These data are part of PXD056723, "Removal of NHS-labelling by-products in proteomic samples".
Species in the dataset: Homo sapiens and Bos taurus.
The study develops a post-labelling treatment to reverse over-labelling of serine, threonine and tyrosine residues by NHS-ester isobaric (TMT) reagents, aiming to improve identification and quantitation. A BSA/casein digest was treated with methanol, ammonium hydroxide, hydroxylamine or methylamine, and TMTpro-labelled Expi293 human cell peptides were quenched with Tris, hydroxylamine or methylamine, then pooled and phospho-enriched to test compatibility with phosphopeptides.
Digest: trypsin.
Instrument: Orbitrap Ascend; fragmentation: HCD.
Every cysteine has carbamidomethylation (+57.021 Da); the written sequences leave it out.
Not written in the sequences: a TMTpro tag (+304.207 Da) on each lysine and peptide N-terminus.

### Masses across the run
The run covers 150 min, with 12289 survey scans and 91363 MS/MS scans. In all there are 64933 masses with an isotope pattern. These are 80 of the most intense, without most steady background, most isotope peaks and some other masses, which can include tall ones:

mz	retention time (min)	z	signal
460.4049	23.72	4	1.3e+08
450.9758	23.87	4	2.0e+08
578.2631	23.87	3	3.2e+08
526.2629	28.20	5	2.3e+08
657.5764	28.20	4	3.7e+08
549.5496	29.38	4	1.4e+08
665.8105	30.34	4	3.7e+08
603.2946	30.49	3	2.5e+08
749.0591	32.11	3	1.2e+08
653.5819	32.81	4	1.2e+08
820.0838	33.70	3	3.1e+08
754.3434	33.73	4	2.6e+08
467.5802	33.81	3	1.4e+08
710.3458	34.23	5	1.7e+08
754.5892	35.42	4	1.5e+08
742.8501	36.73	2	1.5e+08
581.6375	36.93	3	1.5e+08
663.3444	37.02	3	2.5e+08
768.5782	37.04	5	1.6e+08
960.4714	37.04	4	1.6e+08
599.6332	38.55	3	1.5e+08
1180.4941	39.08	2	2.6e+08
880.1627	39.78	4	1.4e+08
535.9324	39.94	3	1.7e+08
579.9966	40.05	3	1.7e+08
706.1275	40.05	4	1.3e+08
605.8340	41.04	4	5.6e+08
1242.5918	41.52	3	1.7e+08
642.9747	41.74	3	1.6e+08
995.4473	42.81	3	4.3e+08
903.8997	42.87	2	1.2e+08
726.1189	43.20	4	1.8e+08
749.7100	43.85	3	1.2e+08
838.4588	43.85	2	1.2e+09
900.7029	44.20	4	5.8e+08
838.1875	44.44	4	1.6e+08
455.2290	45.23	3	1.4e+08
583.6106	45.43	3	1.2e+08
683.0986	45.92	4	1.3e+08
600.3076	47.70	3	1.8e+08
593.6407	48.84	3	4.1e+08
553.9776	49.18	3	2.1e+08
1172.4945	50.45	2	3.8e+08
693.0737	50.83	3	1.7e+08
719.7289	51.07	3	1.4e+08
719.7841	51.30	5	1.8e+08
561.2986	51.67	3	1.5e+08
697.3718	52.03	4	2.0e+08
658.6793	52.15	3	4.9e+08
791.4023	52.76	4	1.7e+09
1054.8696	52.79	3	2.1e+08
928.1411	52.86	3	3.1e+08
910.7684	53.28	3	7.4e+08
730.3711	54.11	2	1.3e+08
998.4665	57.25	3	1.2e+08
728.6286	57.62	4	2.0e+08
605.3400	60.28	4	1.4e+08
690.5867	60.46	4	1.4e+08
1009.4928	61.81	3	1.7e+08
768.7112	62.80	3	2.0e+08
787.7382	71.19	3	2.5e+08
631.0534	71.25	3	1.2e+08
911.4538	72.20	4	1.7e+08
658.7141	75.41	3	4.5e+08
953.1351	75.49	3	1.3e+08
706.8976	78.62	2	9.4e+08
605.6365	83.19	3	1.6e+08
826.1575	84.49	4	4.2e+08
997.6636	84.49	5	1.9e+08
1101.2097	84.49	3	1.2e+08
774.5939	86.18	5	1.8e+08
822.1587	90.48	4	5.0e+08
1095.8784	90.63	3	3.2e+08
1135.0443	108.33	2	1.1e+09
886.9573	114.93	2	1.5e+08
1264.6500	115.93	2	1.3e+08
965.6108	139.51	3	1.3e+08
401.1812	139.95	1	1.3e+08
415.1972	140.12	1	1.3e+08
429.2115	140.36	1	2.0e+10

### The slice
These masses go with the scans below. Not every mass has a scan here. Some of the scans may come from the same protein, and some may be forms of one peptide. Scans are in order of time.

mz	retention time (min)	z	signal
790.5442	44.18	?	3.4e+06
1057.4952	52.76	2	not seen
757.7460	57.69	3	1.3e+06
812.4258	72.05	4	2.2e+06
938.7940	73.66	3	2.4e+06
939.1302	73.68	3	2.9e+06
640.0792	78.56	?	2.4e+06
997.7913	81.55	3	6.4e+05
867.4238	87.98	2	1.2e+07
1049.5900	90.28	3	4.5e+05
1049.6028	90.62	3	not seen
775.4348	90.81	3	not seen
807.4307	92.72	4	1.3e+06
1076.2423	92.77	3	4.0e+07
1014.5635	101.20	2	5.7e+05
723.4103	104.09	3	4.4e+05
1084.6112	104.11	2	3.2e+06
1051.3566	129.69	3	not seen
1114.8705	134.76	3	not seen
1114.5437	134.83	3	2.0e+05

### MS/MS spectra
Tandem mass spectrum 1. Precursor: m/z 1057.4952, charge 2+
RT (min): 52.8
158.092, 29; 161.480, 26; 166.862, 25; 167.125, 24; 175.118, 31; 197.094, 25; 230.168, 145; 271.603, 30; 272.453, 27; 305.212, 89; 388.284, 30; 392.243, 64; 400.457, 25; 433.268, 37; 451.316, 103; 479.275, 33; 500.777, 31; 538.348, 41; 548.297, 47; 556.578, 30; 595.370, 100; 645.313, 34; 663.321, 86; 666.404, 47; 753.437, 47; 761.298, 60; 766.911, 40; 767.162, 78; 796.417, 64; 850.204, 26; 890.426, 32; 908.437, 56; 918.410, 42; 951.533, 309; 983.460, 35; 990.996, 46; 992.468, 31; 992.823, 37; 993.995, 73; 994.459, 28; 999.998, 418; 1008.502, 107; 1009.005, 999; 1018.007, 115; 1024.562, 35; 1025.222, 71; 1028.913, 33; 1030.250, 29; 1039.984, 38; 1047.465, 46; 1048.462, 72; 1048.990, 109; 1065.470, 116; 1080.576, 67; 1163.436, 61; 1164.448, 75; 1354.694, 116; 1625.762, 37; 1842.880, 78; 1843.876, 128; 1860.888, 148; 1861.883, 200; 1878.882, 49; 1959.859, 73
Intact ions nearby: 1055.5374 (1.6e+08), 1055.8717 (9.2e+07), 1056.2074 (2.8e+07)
Peak labels:
- 951.533: y7
- 1065.470: b7-H3PO4
- 1008.502: prec-H3PO4++
- 451.316: y1
- 595.370: y3
- 305.212: tag ion
- 663.321: b4-H3PO4
- 1080.576: y8
- 392.243: b1
- 761.298: b4
- 666.404: y4
- 548.297: b3-H3PO4
- 753.437: y5
- 538.348: y2
- 479.275: b2
Proposed sequence: SSS[+79.9663]DSWEPTSAGSK (fairly high, 95%)

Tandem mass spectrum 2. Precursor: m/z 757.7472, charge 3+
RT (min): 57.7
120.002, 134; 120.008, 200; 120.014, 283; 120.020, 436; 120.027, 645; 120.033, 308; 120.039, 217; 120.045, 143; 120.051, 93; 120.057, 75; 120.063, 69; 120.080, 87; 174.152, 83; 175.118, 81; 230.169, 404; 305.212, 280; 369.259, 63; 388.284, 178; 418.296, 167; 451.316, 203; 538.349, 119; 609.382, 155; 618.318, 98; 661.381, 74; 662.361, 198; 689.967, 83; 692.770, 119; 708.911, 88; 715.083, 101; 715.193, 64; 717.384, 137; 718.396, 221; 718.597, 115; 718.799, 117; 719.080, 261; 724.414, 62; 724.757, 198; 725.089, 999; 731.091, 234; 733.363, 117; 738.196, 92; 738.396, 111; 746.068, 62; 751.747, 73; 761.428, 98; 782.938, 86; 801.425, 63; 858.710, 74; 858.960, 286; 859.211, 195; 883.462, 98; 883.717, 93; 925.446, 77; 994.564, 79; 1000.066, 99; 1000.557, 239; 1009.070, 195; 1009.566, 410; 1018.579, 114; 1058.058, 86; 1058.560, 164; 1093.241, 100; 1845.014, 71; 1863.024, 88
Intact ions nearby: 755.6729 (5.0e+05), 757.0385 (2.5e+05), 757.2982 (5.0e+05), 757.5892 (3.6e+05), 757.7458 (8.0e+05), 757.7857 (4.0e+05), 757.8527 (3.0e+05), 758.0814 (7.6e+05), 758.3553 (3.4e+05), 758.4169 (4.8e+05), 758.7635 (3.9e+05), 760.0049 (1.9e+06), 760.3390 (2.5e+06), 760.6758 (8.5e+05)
Peak labels:
- 725.089: prec-H3PO4+++
- 305.212: tag ion
- 451.316: y1
- 418.296: b1
- 609.382: y3
- 538.349: y2
- 782.938: b9-H3PO4++
- 661.381: b4-H3PO4
- 751.747: prec-H2O+++
- 724.414: y4
Proposed sequence: LSSS[+79.9663]KENLDASK (very low, 35%); alternatively LS[+79.9663]SSKENLDASK (very low, 30%); alternatively LSS[+79.9663]SKENLDASK (very low, 30%)

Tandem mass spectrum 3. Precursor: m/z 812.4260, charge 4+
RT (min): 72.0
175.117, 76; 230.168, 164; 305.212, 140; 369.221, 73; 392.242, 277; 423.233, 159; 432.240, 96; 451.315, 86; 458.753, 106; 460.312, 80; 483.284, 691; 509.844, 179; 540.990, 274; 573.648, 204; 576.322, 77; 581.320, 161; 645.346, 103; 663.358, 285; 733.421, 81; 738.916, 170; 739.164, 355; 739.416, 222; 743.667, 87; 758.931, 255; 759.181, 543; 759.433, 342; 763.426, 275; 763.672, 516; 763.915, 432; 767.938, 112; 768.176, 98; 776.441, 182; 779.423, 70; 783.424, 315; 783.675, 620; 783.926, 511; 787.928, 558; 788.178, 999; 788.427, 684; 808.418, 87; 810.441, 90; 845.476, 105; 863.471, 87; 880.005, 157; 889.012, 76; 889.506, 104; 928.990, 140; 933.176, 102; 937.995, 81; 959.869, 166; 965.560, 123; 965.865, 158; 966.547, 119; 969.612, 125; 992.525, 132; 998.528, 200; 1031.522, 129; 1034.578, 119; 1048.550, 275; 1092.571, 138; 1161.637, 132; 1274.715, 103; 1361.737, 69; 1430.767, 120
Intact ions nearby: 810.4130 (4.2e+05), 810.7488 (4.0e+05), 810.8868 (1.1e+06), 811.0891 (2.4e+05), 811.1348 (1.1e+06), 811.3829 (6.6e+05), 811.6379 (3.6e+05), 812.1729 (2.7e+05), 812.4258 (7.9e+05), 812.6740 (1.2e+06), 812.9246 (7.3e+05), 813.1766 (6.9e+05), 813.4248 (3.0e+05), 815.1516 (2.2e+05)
Peak labels:
- 788.178: prec-H3PO4++++ iso1
- 483.284: y6++
- 788.427: prec-H3PO4++++ iso2
- 787.928: prec-H3PO4++++
- 663.358: b4
- 392.242: b1
- 1048.550: b8
- 573.648: y10+++
- 776.441: b5
- 305.212: tag ion
- 1092.571: b16-H3PO4++
- 1161.637: b9
- 1031.522: b8-NH3
- 965.560: y6
- 1430.767: b12-H3PO4
- 1034.578: y7-H3PO4
- 1274.715: b10
- 645.346: b4-H2O
- 863.471: b6
- 451.315: y1
- 937.995: y12-H3PO4++
- 576.322: b3
- 1361.737: b11
Proposed sequence: SPSSLSANIISS[+79.9663]PKGS[+79.9663]PSSSRK (fairly high, 90%); alternatively SPSSLSANIIS[+79.9663]SPKGS[+79.9663]PSSSRK (very low, 10%)

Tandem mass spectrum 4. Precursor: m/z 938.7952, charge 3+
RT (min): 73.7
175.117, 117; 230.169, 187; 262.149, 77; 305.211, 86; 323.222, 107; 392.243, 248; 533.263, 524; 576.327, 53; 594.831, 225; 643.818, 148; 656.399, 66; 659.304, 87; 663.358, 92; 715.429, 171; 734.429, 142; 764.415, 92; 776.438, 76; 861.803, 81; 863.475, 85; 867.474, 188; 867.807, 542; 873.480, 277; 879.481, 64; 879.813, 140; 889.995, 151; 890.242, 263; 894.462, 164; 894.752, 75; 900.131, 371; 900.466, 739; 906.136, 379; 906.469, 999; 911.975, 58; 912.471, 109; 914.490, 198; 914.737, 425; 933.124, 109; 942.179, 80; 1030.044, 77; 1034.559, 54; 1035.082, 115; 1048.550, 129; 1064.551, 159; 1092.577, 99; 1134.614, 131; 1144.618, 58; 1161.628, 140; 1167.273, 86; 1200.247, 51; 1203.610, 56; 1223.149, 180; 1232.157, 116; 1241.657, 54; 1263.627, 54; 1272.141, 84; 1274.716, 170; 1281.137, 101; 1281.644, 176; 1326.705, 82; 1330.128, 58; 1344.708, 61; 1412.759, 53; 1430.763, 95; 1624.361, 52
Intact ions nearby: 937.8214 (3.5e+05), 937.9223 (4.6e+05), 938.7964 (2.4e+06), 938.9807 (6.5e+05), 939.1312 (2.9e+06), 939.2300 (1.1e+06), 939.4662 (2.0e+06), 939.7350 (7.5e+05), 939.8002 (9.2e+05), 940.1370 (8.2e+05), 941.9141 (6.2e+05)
Relative to scan 3, this peptide measures about 432.31 Da lighter. The peaks in common include scan 3's b1, b3, b4, b5, b6, b8, b9 and b10.
Peak labels:
- 906.469: prec-H3PO4+++ iso1
- 533.263: y5
- 906.136: prec-H3PO4+++
- 392.243: b1
- 594.831: y9-H3PO4++
- 1274.716: b10
- 643.818: y9++
- 1161.628: b9
- 1048.550: b8
- 175.117: y1
- 933.124: prec-NH3+++
- 1092.577: b16-H3PO4++
- 1430.763: b12-H3PO4
- 663.358: b4
- 659.304: y7-H3PO4
- 305.211: tag ion
- 863.475: b6
- 262.149: y2
- 776.438: b5
- 576.327: b3
Proposed sequence: SPSSLSANIISS[+79.9663]PKGS[+79.9663]PSSSR (fairly high, 90%); alternatively SPSSLSANIIS[+79.9663]SPKGS[+79.9663]PSSSR (very low, 5%)

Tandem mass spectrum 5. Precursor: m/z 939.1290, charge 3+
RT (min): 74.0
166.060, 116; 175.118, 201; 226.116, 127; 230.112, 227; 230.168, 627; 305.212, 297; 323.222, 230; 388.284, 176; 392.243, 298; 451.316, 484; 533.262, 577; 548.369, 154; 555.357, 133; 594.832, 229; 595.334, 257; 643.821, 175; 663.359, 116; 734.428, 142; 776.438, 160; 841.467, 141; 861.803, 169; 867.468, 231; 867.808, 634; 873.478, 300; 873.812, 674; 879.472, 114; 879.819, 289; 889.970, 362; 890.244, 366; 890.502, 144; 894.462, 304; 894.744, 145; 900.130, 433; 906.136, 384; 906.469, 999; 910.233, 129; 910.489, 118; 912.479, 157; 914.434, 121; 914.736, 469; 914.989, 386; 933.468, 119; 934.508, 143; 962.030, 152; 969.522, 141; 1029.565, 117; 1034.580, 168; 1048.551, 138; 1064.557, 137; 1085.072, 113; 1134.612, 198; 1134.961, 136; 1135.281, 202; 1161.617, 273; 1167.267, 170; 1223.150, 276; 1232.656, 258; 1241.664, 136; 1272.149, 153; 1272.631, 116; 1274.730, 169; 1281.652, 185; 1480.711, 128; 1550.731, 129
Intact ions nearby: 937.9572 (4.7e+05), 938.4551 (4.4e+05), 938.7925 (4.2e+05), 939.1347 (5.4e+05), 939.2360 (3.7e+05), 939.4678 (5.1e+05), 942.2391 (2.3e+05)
Peak labels:
- 906.469: prec-H3PO4+++ iso1
- 533.262: y5
- 906.136: prec-H3PO4+++
- 392.243: b1
- 305.212: tag ion
- 595.334: y9-H3PO4++ iso1
- 594.832: y9-H3PO4++
- 175.118: y1
- 643.821: y9++
- 1274.730: b10
- 776.438: b5
- 934.508: b7
- 1048.551: b8
- 663.359: b4
Proposed sequence: SPSSLSANIISS[+79.9663]PKGS[+79.9663]PSSSR isolated at M+1 (medium, 80%); alternatively SPSSLSANIIS[+79.9663]SPKGS[+79.9663]PSSSR isolated at M+1 (very low, 10%)

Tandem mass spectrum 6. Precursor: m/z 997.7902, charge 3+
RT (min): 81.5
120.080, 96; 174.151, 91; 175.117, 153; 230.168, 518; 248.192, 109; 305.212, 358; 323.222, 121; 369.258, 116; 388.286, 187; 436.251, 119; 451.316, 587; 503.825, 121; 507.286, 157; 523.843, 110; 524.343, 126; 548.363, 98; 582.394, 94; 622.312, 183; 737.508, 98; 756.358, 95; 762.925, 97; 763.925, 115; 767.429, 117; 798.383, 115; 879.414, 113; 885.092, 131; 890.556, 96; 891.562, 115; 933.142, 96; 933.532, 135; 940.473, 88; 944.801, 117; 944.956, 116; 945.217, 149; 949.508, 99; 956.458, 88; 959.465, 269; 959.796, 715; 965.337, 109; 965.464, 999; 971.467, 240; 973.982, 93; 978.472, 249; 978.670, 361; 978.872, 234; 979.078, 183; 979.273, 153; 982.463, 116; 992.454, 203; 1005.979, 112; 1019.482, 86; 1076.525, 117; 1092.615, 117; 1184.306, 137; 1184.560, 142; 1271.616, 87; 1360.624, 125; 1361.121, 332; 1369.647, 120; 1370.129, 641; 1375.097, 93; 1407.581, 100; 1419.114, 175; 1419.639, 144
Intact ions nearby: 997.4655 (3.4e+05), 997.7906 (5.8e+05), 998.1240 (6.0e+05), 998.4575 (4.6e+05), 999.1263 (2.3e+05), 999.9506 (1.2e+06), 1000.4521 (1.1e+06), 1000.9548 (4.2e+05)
Peak labels:
- 451.316: y1
- 305.212: tag ion
- 622.312: b3
- 507.286: b2
- 524.343: y3++ iso1
- 436.251: b1
- 879.414: b6-H3PO4
- 523.843: y3++
- 762.925: y7++
- 120.080: imm(F)
Proposed sequence: MADTS[+79.9663]SMDEDFESDYKK (low, 40%); alternatively MADT[+79.9663]SSMDEDFESDYKK (very low, 25%); alternatively MADTSS[+79.9663]MDEDFESDYKK (very low, 20%)

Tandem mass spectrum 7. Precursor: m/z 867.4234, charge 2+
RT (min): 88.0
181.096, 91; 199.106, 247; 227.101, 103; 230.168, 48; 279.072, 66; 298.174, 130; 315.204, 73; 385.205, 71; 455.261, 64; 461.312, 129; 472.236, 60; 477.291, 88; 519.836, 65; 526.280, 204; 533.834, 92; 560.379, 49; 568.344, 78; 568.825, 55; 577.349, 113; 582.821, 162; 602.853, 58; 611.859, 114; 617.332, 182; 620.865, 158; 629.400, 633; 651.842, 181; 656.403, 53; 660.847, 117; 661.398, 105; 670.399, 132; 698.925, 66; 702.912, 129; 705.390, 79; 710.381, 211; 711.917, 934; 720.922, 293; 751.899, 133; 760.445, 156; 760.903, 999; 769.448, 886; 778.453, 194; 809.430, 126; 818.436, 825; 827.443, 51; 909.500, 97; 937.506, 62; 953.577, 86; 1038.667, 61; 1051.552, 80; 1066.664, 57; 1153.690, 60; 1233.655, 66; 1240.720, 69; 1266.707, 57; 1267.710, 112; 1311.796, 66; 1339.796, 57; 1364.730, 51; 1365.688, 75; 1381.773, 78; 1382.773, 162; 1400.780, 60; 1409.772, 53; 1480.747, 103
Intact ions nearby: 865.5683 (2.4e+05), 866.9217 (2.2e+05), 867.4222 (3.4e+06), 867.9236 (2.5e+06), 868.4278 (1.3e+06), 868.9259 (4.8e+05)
Peak labels:
- 760.903: b11-H3PO4++
- 818.436: prec-H3PO4++
- 629.400: b3-H3PO4
- 199.106: y2-H3PO4
- 710.381: b10-H2O++
- 526.280: b6++
- 617.332: b8-H2O++
- 582.821: b7++
- 620.865: b9-H3PO4++
- 670.399: b10-H3PO4++
- 298.174: y3-H3PO4
- 461.312: b1
- 660.847: b9-H2O++
- 577.349: b8-H3PO4++
- 909.500: y9-H3PO4
- 533.834: b7-H3PO4++
- 477.291: b6-H3PO4++
- 953.577: b6-H3PO4
- 1051.552: b6
- 385.205: y4-H3PO4
- 1240.720: b9-H3PO4
- 1233.655: b8-H2O
- 279.072: y2-H2O
- 937.506: b5
- 1153.690: b8-H3PO4
- 472.236: y5-H3PO4
- 1339.796: b10-H3PO4
- 1066.664: b7-H3PO4
- 560.379: b2
Proposed sequence: RVS[+79.9663]PLNLSSVT[+79.9663]P (high, 99%)

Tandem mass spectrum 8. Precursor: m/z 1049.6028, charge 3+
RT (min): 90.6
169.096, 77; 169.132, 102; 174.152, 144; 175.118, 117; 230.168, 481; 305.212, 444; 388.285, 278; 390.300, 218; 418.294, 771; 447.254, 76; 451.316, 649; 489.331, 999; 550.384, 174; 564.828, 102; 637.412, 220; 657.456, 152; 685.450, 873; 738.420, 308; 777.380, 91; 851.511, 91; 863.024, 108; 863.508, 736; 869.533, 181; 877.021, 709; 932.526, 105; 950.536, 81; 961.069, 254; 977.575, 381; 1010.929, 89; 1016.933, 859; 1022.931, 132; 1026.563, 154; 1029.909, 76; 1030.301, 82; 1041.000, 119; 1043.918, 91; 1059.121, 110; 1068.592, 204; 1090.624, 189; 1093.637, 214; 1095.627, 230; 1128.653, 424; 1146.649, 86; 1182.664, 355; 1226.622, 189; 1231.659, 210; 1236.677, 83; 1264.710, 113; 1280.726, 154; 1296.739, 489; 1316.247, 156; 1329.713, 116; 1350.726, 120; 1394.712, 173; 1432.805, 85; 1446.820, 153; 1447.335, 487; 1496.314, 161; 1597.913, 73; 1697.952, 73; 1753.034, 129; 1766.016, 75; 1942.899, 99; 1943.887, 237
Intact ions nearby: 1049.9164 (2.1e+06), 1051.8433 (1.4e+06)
Peak labels:
- 489.331: b2
- 685.450: b4
- 1016.933: prec-H3PO4+++
- 418.294: b1
- 863.508: y5
- 877.021: b11++
- 451.316: y1
- 1296.739: y10-H3PO4
- 305.212: tag ion
- 1128.653: y8-H3PO4
- 977.575: y13-H3PO4++
- 1182.664: y17-H3PO4++
- 961.069: b13++
- 1095.627: b8
- 637.412: y3
- 390.300: a1
- 1093.637: b16-H3PO4++
- 1231.659: y17++
- 1090.624: y15-H3PO4++
- 1226.622: y8
- 869.533: b6
- 550.384: y2
- 1394.712: y10
- 1316.247: y20-H3PO4++
- 1026.563: y13++
- 1280.726: y19-H3PO4++
- 657.456: a4
- 1753.034: b11
- 1329.713: y19++
- 1059.121: b15++
- 932.526: y6-H3PO4
- 564.828: y8-H3PO4++
- 1043.918: prec-NH3+++
- 169.096: int. AP
Proposed sequence: LAPVPSPEPQKPAPVS[+79.9663]PESVK (fairly high, 90%)

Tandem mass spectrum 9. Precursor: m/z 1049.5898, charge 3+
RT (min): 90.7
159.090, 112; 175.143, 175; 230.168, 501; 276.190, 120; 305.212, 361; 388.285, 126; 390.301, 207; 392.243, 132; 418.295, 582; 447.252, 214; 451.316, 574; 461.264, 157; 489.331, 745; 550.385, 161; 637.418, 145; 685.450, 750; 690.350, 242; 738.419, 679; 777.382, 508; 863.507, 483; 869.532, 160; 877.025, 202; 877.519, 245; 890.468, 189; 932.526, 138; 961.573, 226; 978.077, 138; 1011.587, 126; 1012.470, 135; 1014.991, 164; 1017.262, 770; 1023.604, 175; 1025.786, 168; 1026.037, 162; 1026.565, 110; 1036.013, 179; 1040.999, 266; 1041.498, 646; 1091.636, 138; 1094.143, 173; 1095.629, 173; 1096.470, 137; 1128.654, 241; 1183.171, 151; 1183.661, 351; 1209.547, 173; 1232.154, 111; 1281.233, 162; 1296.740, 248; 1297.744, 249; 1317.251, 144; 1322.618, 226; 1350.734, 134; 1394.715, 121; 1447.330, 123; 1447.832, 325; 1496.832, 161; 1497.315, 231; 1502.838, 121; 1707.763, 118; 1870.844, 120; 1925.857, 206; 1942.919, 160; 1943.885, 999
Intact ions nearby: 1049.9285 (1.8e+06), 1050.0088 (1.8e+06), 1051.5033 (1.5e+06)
Same precursor as scan 8 and at about the same time. Shared peaks include scan 8's b8, b11++, y1, y2, y3, y5, y10 and y13++.
Peak labels:
- 685.450: b4
- 489.331: b2
- 418.295: b1
- 451.316: y1
- 863.507: y5
- 305.212: tag ion
- 1297.744: y10-H3PO4 iso1
- 1296.740: y10-H3PO4
- 1128.654: y8-H3PO4
- 390.301: a1
- 877.025: b11++
- 1095.629: b8
- 550.385: y2
- 869.532: b6
- 637.418: y3
- 932.526: y6-H3PO4
- 1394.715: y10
- 1026.565: y13++
Proposed sequence: LAPVPSPEPQKPAPVS[+79.9663]PESVK (high, 99%)

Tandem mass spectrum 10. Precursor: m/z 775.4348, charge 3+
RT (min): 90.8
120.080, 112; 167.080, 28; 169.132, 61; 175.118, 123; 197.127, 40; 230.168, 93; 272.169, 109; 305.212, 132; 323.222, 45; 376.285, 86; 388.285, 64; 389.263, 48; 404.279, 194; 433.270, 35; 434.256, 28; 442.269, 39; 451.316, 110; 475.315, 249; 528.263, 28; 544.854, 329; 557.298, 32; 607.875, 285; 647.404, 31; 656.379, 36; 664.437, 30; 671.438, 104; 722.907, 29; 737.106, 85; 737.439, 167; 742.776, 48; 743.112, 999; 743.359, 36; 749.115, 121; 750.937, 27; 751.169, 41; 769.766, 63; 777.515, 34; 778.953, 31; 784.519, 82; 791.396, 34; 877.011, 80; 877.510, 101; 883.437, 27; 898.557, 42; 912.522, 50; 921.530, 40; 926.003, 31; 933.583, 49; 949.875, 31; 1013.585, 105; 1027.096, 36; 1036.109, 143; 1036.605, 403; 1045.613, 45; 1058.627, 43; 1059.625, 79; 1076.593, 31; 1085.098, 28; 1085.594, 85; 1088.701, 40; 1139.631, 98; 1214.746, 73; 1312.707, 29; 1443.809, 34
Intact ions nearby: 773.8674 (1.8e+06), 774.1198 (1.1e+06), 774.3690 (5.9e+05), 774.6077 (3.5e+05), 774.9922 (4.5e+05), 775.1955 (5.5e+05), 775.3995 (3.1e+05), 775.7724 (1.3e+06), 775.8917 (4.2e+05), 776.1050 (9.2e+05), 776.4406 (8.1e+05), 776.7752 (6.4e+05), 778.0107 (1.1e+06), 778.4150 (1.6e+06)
Peak labels:
- 544.854: y7++
- 607.875: y9-H3PO4++
- 475.315: b2
- 404.279: b1
- 305.212: tag ion
- 175.118: y1
- 671.438: b4
- 376.285: a1
- 784.519: b5
- 1214.746: y9-H3PO4
- 769.766: prec-NH3+++
- 742.776: prec-H3PO4+++
- 389.263: y4++
- 898.557: b6
- 1088.701: y7
- 777.515: y4
- 647.404: y3-NH3
- 664.437: y3
- 1312.707: y9
Proposed sequence: VAPVINNGS[+79.9663]PTILGKR (fairly high, 90%)

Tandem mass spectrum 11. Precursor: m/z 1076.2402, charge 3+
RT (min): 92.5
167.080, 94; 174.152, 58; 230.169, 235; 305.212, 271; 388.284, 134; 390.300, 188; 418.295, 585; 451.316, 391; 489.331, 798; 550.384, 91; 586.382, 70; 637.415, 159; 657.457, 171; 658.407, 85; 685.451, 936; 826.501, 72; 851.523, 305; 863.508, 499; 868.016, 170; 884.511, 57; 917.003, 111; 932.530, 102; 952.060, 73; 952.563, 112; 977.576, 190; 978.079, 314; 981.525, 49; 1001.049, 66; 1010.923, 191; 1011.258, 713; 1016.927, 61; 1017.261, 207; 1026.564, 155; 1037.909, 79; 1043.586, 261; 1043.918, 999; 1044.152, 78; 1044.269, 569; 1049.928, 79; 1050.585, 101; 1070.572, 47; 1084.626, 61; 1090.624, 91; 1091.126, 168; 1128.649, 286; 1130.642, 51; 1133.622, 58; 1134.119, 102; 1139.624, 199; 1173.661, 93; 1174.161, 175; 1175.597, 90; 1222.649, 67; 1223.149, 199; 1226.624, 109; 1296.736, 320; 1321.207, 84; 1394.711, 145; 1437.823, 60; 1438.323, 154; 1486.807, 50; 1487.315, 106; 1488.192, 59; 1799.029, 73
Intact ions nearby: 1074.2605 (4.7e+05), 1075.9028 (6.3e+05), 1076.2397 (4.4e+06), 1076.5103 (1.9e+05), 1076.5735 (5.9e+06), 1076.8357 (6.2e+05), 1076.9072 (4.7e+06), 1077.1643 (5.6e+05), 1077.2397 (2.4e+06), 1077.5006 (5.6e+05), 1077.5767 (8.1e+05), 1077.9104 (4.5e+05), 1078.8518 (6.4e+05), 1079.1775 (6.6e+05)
Compared with scan 8, the neutral mass is about 79.91 Da heavier. Recurring here: scan 8's b4, y1, y2, y3, y5, y8, y10 and y13++.
Peak labels:
- 685.451: b4
- 489.331: b2
- 418.295: b1
- 863.508: y5
- 451.316: y1
- 1296.736: y10-H3PO4
- 978.079: y13-H3PO4++ iso1
- 851.523: b6-H3PO4
- 1128.649: y8-H3PO4
- 305.212: tag ion
- 1043.586: prec-H3PO4+++
- 977.576: y13-H3PO4++
- 390.300: a1
- 657.457: a4
- 868.016: b11-H3PO4++
- 1091.126: y15-H3PO4++ iso1
- 637.415: y3
- 1026.564: y13++
- 1394.711: y10
- 952.563: b13-H3PO4++ iso1
- 917.003: b11++
- 1226.624: y8
- 1134.119: b16-H3PO4++ iso1
- 932.530: y6-H3PO4
- 550.384: y2
- 1090.624: y15-H3PO4++
- 1175.597: b8
- 952.060: b13-H3PO4++
- 826.501: int. PQKPA
- 586.382: b3
- 1222.649: y17-H3PO4++
- 1001.049: b13++
- 1133.622: b16-H3PO4++
- 884.511: int. PEPQK
- 1070.572: prec-NH3+++
Proposed sequence: LAPVPS[+79.9663]PEPQKPAPVS[+79.9663]PESVK (high, 99%)

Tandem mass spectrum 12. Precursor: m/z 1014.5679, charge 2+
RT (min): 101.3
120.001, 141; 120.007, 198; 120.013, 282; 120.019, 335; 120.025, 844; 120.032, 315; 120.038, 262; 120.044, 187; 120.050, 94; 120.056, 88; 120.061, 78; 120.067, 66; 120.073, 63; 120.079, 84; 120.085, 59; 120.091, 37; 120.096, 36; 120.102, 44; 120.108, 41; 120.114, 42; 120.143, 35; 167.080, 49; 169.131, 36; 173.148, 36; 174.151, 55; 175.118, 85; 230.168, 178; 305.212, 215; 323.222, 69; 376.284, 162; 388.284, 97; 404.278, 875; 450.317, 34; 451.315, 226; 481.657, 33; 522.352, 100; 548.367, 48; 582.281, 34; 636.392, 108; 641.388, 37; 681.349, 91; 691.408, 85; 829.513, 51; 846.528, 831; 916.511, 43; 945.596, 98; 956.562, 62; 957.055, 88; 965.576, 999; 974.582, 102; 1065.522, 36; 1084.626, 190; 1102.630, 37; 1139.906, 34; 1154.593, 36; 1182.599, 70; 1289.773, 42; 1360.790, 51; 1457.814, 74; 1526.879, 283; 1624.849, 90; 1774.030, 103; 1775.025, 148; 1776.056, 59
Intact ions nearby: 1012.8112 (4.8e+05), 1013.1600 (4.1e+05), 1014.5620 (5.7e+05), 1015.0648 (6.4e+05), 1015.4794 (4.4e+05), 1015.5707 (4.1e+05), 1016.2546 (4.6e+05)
Peak labels:
- 965.576: prec-H3PO4++
- 404.278: b1
- 846.528: y5
- 1526.879: y13-H3PO4
- 451.315: y1
- 305.212: tag ion
- 1084.626: b9-H3PO4
- 376.284: a1
- 636.392: y3
- 522.352: y2
- 945.596: y6
- 1624.849: y13
- 1182.599: b9
- 1360.790: y11
- 1289.773: y10
- 641.388: b4-H3PO4
- 1065.522: b8-H2O
Proposed sequence: VPS[+79.9663]AGSSLVPLNAK (fairly high, 95%)

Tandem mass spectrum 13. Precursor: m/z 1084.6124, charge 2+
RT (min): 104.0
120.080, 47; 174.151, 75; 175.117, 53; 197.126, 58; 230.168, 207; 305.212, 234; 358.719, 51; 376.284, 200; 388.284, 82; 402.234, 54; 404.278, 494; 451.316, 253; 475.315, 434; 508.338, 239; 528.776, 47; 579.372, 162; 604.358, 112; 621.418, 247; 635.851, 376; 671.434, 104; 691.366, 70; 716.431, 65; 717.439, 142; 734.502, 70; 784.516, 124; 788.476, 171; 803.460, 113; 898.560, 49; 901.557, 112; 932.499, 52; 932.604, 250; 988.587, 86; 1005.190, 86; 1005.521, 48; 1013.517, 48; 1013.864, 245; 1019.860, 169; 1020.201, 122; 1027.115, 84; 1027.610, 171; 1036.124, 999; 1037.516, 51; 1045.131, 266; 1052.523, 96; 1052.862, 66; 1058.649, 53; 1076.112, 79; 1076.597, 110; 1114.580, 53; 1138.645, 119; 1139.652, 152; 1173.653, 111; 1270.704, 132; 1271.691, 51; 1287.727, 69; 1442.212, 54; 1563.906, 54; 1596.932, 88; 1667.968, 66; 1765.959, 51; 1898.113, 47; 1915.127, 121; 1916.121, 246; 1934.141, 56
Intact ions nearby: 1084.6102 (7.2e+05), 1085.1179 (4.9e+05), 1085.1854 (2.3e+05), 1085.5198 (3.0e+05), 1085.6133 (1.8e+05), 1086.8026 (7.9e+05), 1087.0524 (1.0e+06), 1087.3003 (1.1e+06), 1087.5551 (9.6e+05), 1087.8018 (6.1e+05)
Compared with scan 10, this peptide measures about 156.07 Da lighter. Recurring here: that scan's b1, b2, b4, b5 and b6.
Peak labels:
- 404.278: b1
- 475.315: b2
- 451.316: y1
- 932.604: y6
- 621.418: y3
- 508.338: y2
- 305.212: tag ion
- 376.284: a1
- 1139.652: b9-H3PO4 iso1
- 784.516: b5
- 1138.645: b9-H3PO4
- 671.434: b4
- 734.502: y4
- 1058.649: y8-H3PO4
- 898.560: b6
Proposed sequence: VAPVINNGS[+79.9663]PTILGK (high, 99%)

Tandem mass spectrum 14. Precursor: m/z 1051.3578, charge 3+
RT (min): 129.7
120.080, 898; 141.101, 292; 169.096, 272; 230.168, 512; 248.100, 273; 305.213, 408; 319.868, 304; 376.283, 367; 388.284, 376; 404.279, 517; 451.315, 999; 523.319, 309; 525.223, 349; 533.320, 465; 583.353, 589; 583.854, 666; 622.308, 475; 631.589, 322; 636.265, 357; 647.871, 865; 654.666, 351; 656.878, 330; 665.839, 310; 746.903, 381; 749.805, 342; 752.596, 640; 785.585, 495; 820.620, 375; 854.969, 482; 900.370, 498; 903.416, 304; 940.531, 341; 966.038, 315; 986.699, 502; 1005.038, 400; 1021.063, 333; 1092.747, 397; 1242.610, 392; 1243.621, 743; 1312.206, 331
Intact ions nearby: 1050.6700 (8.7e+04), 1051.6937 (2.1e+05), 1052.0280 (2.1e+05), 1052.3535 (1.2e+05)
Peak labels: -
Proposed sequence: unidentified

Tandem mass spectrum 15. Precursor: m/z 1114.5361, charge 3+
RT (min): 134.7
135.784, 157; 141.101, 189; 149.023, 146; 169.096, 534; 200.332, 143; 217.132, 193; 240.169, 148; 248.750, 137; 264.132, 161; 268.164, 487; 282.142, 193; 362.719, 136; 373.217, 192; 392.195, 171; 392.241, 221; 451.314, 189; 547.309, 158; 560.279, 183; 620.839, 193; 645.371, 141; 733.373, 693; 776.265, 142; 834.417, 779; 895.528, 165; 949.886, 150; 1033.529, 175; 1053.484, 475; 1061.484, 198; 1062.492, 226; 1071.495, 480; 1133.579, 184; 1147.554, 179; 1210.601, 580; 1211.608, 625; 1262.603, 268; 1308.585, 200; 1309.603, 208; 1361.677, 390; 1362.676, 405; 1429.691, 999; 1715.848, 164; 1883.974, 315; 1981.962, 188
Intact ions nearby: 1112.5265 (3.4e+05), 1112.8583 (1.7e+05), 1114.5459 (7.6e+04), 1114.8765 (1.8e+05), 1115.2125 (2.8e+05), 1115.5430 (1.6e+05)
Peak labels:
- 834.417: b5
- 733.373: b4
- 1211.608: y12-H3PO4 iso1
- 1210.601: y12-H3PO4
- 268.164: int. VPA
- 1053.484: y9
- 1362.676: b10 iso1
- 1361.677: b10
- 1262.603: b9
- 1308.585: y12
- 373.217: y3
- 1133.579: b8
- 560.279: int. PAPFF
- 392.195: int. PFF
- 1715.848: y15
- 547.309: b2
Proposed sequence: NQGETPTTEVPAPFFLPASLSANNT[+79.9663]PTR (low, 55%); alternatively NQGETPTTEVPAPFFLPASLS[+79.9663]ANNTPTR (very low, 25%); alternatively NQGETPTTEVPAPFFLPAS[+79.9663]LSANNTPTR (very low, 10%)

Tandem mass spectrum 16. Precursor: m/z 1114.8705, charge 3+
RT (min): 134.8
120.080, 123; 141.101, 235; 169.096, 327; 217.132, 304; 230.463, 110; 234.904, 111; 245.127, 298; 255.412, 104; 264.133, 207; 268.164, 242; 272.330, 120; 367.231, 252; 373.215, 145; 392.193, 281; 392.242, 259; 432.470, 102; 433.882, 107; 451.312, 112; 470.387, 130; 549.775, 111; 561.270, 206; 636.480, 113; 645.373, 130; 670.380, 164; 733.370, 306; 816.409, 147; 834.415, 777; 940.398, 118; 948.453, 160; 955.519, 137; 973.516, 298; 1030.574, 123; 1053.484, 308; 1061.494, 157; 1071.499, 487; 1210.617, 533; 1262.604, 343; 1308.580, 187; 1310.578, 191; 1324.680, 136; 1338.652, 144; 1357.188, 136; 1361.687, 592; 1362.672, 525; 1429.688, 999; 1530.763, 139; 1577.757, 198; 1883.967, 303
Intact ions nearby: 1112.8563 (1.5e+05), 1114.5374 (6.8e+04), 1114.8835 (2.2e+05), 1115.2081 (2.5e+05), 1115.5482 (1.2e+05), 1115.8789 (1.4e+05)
Peak labels:
- 834.415: b5
- 1361.687: b10
- 1210.617: y12-H3PO4
- 1262.604: b9
- 733.370: b4
- 392.193: int. PFF
- 268.164: int. VPA
- 1308.580: y12
- 816.409: b5-H2O
- 373.215: y3
- 120.080: imm(F)
Proposed sequence: NQGETPTTEVPAPFFLPASLSANNT[+79.9663]PTR isolated at M+1 (low, 55%); alternatively NQGETPTTEVPAPFFLPASLS[+79.9663]ANNTPTR isolated at M+1 (very low, 20%); alternatively NQGETPTTEVPAPFFLPAS[+79.9663]LSANNTPTR isolated at M+1 (very low, 10%)

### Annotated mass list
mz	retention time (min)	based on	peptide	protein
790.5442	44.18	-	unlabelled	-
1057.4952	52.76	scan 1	SSS[+79.9663]DSWEPTSAGSK	SLF2
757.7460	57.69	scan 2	LSSS[+79.9663]KENLDASK (site uncertain)	USP32
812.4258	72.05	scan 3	SPSSLSANIISS[+79.9663]PKGS[+79.9663]PSSSRK (site uncertain)	USP32
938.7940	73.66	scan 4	SPSSLSANIISS[+79.9663]PKGS[+79.9663]PSSSR (site uncertain)	USP32
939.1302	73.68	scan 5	SPSSLSANIISS[+79.9663]PKGS[+79.9663]PSSSR isolated at M+1 (site uncertain)	USP32
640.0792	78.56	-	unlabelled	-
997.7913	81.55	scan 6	MADTS[+79.9663]SMDEDFESDYKK (site uncertain)	USP32
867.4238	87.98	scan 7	RVS[+79.9663]PLNLSSVT[+79.9663]P	CDC23
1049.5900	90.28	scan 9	LAPVPSPEPQKPAPVS[+79.9663]PESVK	CHAMP1
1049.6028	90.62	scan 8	LAPVPSPEPQKPAPVS[+79.9663]PESVK	CHAMP1
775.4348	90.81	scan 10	VAPVINNGS[+79.9663]PTILGKR	MTA1
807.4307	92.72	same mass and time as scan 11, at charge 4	LAPVPS[+79.9663]PEPQKPAPVS[+79.9663]PESVK	CHAMP1
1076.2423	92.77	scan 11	LAPVPS[+79.9663]PEPQKPAPVS[+79.9663]PESVK	CHAMP1
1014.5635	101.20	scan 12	VPS[+79.9663]AGSSLVPLNAK	SLF2
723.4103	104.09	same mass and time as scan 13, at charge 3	VAPVINNGS[+79.9663]PTILGK	MTA1
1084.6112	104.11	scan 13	VAPVINNGS[+79.9663]PTILGK	MTA1
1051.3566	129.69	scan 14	unlabelled	-
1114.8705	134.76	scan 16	NQGETPTTEVPAPFFLPASLSANNT[+79.9663]PTR isolated at M+1 (site uncertain)	CDC23
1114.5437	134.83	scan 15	NQGETPTTEVPAPFFLPASLSANNT[+79.9663]PTR (site uncertain)	CDC23

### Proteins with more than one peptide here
- Scans 1 and 12: 2 peptides of SMC5-SMC6 complex localization factor protein 2 (SLF2, Q8IX21). These scans cover residues 315-328 and 479-492 of its 1173 residues.
- Scans 2, 3, 4, 5 and 6: 4 peptides of Ubiquitin carboxyl-terminal hydrolase 32 (USP32, Q8NFA0). These scans cover residues 1361-1382, 1420-1431 and 1583-1599 of its 1604 residues.
- Scans 7, 15 and 16: 2 peptides of Cell division cycle protein 23 homolog (CDC23, Q9UJX2). These scans cover residues 558-597 of its 597 residues.
- Scans 10 and 13: 2 peptides of Metastasis-associated protein MTA1 (MTA1, Q13330). These scans cover residues 568-583 of its 715 residues.